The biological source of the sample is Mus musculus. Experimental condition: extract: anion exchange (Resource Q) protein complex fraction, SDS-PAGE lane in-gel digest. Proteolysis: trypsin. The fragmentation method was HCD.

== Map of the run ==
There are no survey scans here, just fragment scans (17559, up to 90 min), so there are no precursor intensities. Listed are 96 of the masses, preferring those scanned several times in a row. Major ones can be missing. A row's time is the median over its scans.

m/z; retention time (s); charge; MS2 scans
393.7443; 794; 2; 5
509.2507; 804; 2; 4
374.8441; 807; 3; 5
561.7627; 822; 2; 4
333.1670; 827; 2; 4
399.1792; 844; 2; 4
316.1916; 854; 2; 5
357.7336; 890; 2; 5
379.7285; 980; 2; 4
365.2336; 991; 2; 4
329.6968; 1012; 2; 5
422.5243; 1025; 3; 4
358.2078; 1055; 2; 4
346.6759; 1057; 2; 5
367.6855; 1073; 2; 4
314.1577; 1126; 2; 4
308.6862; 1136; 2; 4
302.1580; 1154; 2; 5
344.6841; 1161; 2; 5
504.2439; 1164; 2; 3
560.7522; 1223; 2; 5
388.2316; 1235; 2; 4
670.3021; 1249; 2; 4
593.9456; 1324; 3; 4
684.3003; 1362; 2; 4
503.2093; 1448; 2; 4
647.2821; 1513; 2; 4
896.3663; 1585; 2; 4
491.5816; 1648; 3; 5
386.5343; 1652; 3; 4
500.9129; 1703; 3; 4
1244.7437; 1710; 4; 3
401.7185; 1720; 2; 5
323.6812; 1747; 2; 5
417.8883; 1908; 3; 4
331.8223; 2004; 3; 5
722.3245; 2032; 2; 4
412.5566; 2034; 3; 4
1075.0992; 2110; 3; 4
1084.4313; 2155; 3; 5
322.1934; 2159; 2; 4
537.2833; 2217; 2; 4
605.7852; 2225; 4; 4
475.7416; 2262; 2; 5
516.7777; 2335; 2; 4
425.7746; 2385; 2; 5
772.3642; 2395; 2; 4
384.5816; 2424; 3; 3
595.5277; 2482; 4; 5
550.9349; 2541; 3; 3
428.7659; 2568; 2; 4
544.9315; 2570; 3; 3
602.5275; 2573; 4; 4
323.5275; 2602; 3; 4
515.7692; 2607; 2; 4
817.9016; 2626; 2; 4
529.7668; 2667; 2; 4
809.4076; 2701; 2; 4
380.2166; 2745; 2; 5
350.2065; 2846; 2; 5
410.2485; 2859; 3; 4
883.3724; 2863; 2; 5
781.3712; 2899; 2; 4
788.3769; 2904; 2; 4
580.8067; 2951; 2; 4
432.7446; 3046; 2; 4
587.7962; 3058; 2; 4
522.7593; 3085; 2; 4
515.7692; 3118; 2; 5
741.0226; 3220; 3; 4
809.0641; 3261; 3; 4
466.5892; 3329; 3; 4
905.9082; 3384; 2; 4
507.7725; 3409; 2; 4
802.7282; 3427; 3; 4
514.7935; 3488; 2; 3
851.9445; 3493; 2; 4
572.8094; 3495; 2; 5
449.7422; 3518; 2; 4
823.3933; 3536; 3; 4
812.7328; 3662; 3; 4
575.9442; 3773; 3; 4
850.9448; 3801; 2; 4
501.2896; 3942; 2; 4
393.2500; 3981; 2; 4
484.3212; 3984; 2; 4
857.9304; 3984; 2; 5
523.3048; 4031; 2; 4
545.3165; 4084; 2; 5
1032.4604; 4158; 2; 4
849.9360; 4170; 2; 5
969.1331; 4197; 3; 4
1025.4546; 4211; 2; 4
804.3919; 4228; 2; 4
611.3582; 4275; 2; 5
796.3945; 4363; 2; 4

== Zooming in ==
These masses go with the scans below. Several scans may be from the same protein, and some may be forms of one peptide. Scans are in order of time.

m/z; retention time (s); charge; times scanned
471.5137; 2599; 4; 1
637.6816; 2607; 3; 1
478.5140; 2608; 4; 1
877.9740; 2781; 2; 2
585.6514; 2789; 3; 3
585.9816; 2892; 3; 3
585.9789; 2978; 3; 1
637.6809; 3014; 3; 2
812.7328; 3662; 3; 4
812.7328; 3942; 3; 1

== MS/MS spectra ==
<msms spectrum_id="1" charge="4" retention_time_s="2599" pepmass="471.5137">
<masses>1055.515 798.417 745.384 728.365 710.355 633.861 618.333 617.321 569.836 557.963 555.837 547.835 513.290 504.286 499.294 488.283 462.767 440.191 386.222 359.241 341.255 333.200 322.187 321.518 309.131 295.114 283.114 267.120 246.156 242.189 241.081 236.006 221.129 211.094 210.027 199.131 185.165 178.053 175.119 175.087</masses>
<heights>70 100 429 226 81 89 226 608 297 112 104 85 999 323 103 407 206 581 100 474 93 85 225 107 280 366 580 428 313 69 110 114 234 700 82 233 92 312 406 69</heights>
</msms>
Identified fragments: y1 +R 175.119; y2 +A 246.156; y3 +L 359.241; y4 +E 488.283; y5 +E 617.321; y6 +Q 745.384; b2 +KL 242.189; b3 +V 341.255; b8++ 462.767; b9++ +T 513.290; b10++ +L 569.836; b11++ +Q 633.861; b9-H2O++ 504.286
Ranked matches:
1. KLVPSRDQTLQEELAR, 0.99
From: Alpha-actinin-3 (Actn3, O88990)

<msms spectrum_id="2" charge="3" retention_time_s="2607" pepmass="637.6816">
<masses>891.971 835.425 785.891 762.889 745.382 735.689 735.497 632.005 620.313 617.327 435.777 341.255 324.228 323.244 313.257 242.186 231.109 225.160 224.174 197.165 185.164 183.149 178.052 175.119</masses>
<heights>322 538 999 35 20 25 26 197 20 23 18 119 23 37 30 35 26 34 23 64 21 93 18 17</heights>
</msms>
Identified fragments: y1 +R 175.119; y5 617.327; y6 +Q 745.382; y13++ 785.891; y14++ +V 835.425; y15++ +L 891.971; b2 +KL 242.186; b3 +V 341.255; b2-H2O 224.174; b2-NH3 225.160; b3-H2O 323.244; b3-NH3 324.228; a3 313.257; parent-NH3+++ 632.005
Ranked matches:
1. KLVPS(fo)RDQTLQEELAR, 0.20
2. KLVPSRDQT(fo)LQEELAR, 0.20
Too few site-determining ions to place the modification firmly.
From: Alpha-actinin-3 (Actn3, O88990), if the peptide is right

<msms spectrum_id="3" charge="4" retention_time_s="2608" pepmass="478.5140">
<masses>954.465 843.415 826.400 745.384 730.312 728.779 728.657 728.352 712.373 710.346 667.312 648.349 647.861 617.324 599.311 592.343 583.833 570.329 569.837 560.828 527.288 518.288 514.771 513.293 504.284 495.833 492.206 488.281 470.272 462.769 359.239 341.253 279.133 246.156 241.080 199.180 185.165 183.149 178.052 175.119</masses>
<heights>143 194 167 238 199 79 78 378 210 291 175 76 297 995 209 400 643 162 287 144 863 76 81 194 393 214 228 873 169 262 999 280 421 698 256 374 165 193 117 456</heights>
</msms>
Compared with scan 1, this peptide measures about 28.00 Da heavier. Shared peaks include that scan's b3, b8++, y1, y2, y3, y4, y5 and y6. Moved by the same mass, divided by the ion's charge: scan 1's b9++ to 527.288, b10++ to 583.833, b11++ to 647.861.
Identified fragments: y1 +R 175.119; y2 +A 246.156; y3 +L 359.239; y4 +E 488.281; y5 +E 617.324; y6 +Q 745.384; b3 +KLV 341.253; b8++ 462.769; b9++ +T(fo) 527.288; b10++ +L 583.833; b11++ +Q 647.861; b12++ +E 712.373; y4-H2O 470.272; y5-H2O 599.311; y6-NH3 728.352; b9-H2O++ 518.288
Ranked matches:
1. KLVPSRDQT(fo)LQEELAR, 0.70
2. KLVPS(fo)RDQTLQEELAR, 0.15
Too few site-determining ions to place the modification firmly.
From: Alpha-actinin-3 (Actn3, O88990)

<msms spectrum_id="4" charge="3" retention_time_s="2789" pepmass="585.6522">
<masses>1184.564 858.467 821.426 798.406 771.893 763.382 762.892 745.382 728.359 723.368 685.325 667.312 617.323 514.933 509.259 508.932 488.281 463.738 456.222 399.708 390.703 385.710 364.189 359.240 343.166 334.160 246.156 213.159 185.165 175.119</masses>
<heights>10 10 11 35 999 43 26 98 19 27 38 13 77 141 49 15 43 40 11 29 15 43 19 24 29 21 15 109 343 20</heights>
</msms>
Compared with scan 1, this peptide measures about 128.09 Da lighter. Shared peaks include scan 1's y1, y2, y3, y4, y5 and y6. Shifted by that mass: scan 1's b3 to 213.159 (b2 here).
Identified fragments: y1 +R 175.119; y2 +A 246.156; y3 +L 359.240; y4 +E 488.281; y5 +E 617.323; y6 +Q 745.382; y7 +L 858.467; y12++ 723.368; y13++ +P 771.893; y13+++ 514.933; y14++ +V 821.426; b2 +LV 213.159; y6-NH3 728.359; y6-H2O++ 364.189; y13-H2O++ 762.892; y13-NH3++ 763.382; a2 185.165; internal-PSRD 456.222; internal-PSRDQT 685.325
Ranked matches:
1. LVPSRDQTLQEELAR, 0.99
From: Alpha-actinin-3 (Actn3, O88990)

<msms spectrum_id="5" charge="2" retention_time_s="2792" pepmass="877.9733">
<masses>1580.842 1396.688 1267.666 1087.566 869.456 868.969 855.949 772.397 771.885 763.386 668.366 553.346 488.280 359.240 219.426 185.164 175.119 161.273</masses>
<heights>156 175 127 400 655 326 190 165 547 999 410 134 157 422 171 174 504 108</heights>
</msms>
Same neutral mass as scan 4, at another charge and at about the same time. The peaks in common include scan 4's y1, y3, y4 and y13++.
Identified fragments: y1 +R 175.119; y3 +LA 359.240; y4 +E 488.280; y9 1087.566; y13++ 771.885; b5 553.346; b6 +D 668.366; b11 1267.666; b12 +E 1396.688; b14 +LA 1580.842; y13-NH3++ 763.386; a2 185.164; parent-H2O++ 868.969; parent-NH3++ 869.456
Ranked matches:
1. LVPSRDQTLQEELAR, 0.90
From: Alpha-actinin-3 (Actn3, O88990)

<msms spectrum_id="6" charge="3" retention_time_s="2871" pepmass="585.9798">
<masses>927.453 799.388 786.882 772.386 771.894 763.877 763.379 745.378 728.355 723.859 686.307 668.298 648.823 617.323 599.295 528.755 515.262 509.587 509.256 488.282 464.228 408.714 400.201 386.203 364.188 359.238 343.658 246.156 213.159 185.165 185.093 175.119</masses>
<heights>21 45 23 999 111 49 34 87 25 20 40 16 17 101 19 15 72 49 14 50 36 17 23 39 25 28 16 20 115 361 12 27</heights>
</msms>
Relative to scan 4, the neutral mass is about 0.98 Da heavier. The peaks in common include scan 4's b2, y1, y2, y3, y4, y5 and y6. Shifted by that mass, divided by the ion's charge: that scan's y12++ to 723.859, y13++ to 772.386, y13+++ to 515.262.
Identified fragments: y1 +R 175.119; y2 +A 246.156; y3 +L 359.238; y4 +E 488.282; y5 +E 617.323; y6 +Q 745.378; y12++ 723.859; y13++ +P 772.386; y13+++ 515.262; b2 +LV 213.159; y6-NH3 728.355; y6-H2O++ 364.188; y13-H2O++ 763.379; y13-NH3++ 763.877; a2 185.165; internal-PS 185.093; internal-PSRDQ(deam)T 686.307
Ranked matches:
1. LVPSRDQ(deam)TLQEELAR, 0.85
From: Alpha-actinin-3 (Actn3, O88990)

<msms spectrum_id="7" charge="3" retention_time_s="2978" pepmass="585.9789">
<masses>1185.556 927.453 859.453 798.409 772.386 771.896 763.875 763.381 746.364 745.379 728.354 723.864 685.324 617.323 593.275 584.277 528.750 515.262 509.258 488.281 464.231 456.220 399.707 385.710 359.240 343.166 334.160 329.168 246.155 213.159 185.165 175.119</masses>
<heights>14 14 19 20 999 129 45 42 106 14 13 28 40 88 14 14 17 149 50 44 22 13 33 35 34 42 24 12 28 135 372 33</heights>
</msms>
Same precursor as scan 6, but 2 min later. A modification may sit on another residue here, which would move the fragments between the two sites. Recurring here: scan 6's y1, y2, y3, y4, y5, y12++, y13++ and y13+++.
Identified fragments: y1 +R 175.119; y2 +A 246.155; y3 +L 359.240; y4 +E 488.281; y5 +E 617.323; y6 +Q(deam) 746.364; y7 +L 859.453; y12++ 723.864; y13++ +P 772.386; y13+++ 515.262; b2 +LV 213.159; y6-H2O 728.354; y13-H2O++ 763.381; y13-NH3++ 763.875; a2 185.165; internal-PSRD 456.220; internal-PSRDQ 584.277; internal-PSRDQT 685.324
Ranked matches:
1. LVPSRDQTLQ(deam)EELAR, 0.95
From: Alpha-actinin-3 (Actn3, O88990)

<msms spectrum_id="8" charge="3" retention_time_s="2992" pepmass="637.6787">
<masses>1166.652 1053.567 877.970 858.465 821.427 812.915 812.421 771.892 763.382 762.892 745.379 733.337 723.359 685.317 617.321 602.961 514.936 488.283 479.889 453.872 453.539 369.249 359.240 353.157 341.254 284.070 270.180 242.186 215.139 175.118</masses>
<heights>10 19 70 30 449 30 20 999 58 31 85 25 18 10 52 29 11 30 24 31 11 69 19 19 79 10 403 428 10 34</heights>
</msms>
Relative to scan 1, the neutral mass is about 27.99 Da heavier. The peaks in common include that scan's y1, y3, y4, y5 and y6. Moved by the same mass: scan 1's b2 to 270.180, b3 to 369.249.
Identified fragments: y1 +R 175.118; y3 +LA 359.240; y4 +E 488.283; y5 +E 617.321; y6 +Q 745.379; y7 +L 858.465; y12++ 723.359; y13++ +P 771.892; y13+++ 514.936; y14++ +V 821.427; y15++ +L 877.970; b2 +K(fo)L 270.180; b3 +V 369.249; b9 1053.567; b10 +L 1166.652; y13-H2O++ 762.892; y13-NH3++ 763.382; y14-H2O++ 812.421; y14-NH3++ 812.915; a2 242.186; a3 341.254; internal-TL 215.139
Ranked matches:
1. K(fo)LVPSRDQTLQEELAR, 0.55
2. (fo)-KLVPSRDQTLQEELAR, 0.35
Too few site-determining ions to place the modification firmly.
From: Alpha-actinin-3 (Actn3, O88990)

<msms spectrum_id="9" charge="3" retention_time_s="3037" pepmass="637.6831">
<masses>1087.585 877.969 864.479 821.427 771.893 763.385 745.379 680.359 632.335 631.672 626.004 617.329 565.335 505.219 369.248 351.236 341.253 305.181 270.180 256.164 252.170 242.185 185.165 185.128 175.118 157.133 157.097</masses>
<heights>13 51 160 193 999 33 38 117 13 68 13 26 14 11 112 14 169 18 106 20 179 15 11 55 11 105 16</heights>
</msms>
Identified fragments: y1 +R 175.118; y5 617.329; y6 +Q 745.379; y9 +QTL 1087.585; y13++ 771.893; y14++ +V 821.427; y15++ +L 877.969; b1 +(fo)-K 157.097; b2 +L 270.180; b3 +V 369.248; b3++ 185.128; y13-NH3++ 763.385; b2-H2O 252.170; b3-H2O 351.236; a2 242.185; a3 341.253; parent-H2O+++ 631.672
Ranked matches:
1. (fo)-KLVPSRDQTLQEELAR, 0.40
From: Alpha-actinin-3 (Actn3, O88990), if the peptide is right

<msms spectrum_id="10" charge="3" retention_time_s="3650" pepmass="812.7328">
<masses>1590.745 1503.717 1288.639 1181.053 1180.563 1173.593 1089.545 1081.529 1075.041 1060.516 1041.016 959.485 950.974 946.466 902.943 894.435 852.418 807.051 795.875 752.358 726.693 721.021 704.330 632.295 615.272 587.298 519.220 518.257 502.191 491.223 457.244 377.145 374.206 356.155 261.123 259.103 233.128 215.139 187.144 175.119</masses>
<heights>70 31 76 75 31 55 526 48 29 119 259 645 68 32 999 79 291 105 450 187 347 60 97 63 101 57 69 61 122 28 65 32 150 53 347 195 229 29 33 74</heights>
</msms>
Identified fragments: y1 +R 175.119; y4 +DT(fo)V 518.257; y5 +W 704.330; y7 +NK 946.466; y8 +N 1060.516; y9 +I 1173.593; y9++ 587.298; y10 +D 1288.639; y12 +SQ 1503.717; y12++ 752.358; y13 +S 1590.745; y13++ 795.875; y14++ +L 852.418; y15++ +T 902.943; y16++ +I 959.485; y17++ +Y 1041.016; y18++ +P 1089.545; y18+++ 726.693; b3 +SGN 259.103; b4 +P 356.155; b5 +Y 519.220; b6 +I 632.295; y15-NH3++ 894.435; b5-NH3 502.191; b6-NH3 615.272; b17-H2O++ 950.974; a5 491.223; parent-NH3+++ 807.051; internal-IT-CO 187.144; internal-IT 215.139; internal-PY-CO 233.128; internal-PY 261.123; internal-PYI 374.206
Ranked matches:
1. SGNPYITLSSQDINNKWDT(fo)VR, 0.85
From: Alpha-actinin-3 (Actn3, O88990)

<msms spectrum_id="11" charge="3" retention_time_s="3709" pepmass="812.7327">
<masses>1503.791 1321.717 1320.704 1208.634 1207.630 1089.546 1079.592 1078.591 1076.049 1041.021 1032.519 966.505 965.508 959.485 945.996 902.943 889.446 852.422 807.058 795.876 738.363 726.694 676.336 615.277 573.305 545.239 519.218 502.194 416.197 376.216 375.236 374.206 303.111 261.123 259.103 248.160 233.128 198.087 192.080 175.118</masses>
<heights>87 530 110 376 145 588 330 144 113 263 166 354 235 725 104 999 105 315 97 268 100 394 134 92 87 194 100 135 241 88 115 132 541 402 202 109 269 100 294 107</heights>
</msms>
Same precursor as scan 10. A modification may sit on another residue here, which would move the fragments between the two sites. The peaks in common include scan 10's y1, y13++, y14++, y15++, y16++, y17++, y18++ and y18+++.
Identified fragments: y1 +R 175.118; y3 +TV 375.236; y5 +WD 676.336; y8 +NNK 1032.519; y9++ +I 573.305; y12++ +SQD 738.363; y13++ +S(fo) 795.876; y14++ +L 852.422; y15++ +T 902.943; y16++ +I 959.485; y17++ +Y 1041.021; y18++ +P 1089.546; y18+++ 726.694; b3 +SGN 259.103; b5 +PY 519.218; b5-NH3 502.194; b6-NH3 615.277; parent-NH3+++ 807.058; internal-PY-CO 233.128; internal-PY 261.123; internal-PYI 374.206
Ranked matches:
1. SGNPYITLS(fo)SQDINNKWDTVR, 0.80
2. SGNPYITLSS(fo)QDINNKWDTVR, 0.05
Too few site-determining ions to place the modification firmly.
From: Alpha-actinin-3 (Actn3, O88990)

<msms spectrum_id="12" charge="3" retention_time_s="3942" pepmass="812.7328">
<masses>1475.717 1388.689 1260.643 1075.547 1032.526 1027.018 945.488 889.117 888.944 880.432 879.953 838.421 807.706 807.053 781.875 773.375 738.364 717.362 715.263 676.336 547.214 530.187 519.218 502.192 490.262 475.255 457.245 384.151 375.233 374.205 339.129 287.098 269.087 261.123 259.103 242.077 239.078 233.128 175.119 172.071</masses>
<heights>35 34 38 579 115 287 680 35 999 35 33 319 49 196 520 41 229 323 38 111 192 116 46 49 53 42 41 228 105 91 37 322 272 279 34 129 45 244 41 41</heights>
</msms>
Identified fragments: y1 +R 175.119; y3 +TV 375.233; y4 +D 490.262; y5 +W 676.336; y8 +NNK 1032.526; y10 +DI 1260.643; y11 +Q 1388.689; y12 +S 1475.717; y12++ 738.364; y13++ +S 781.875; y14++ +L 838.421; y15++ +T 888.944; y16++ +I 945.488; y17++ +Y 1027.018; y18++ +P 1075.547; y18+++ 717.362; b3 +(fo)-SGN 287.098; b4 +P 384.151; b5 +Y 547.214; y13-NH3++ 773.375; y15-NH3++ 880.432; b3-H2O 269.087; b5-NH3 530.187; a3 259.103; a5 519.218; parent-NH3+++ 807.053; internal-GN 172.071; internal-PY-CO 233.128; internal-PY 261.123; internal-PYI 374.205; internal-PYIT 475.255
Ranked matches:
1. (fo)-SGNPYITLSSQDINNKWDTVR, 0.65
2. S(fo)GNPYITLSSQDINNKWDTVR, 0.20
Too few site-determining ions to place the modification firmly.
From: Alpha-actinin-3 (Actn3, O88990)

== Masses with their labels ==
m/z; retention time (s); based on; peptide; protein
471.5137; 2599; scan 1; KLVPSRDQTLQEELAR; Actn3
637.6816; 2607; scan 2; KLVPS(fo)RDQTLQEELAR (only a guess); Actn3, if the peptide is right
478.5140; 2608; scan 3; KLVPSRDQT(fo)LQEELAR (site uncertain); Actn3
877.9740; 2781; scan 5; LVPSRDQTLQEELAR; Actn3
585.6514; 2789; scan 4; LVPSRDQTLQEELAR; Actn3
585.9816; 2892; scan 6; LVPSRDQ(deam)TLQEELAR; Actn3
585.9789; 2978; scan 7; LVPSRDQTLQ(deam)EELAR; Actn3
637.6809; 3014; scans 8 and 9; K(fo)LVPSRDQTLQEELAR (site uncertain); Actn3
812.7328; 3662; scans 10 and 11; SGNPYITLSSQDINNKWDT(fo)VR; Actn3
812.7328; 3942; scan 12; (fo)-SGNPYITLSSQDINNKWDTVR (site uncertain); Actn3

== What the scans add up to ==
- Scans 1, 3, 4, 5, 6, 7, 8, 10, 11 and 12: 3 peptides of Alpha-actinin-3 (Actn3, O88990). These scans cover residues 601-637 of its 900 residues. Scans 2 and 9 may belong here too.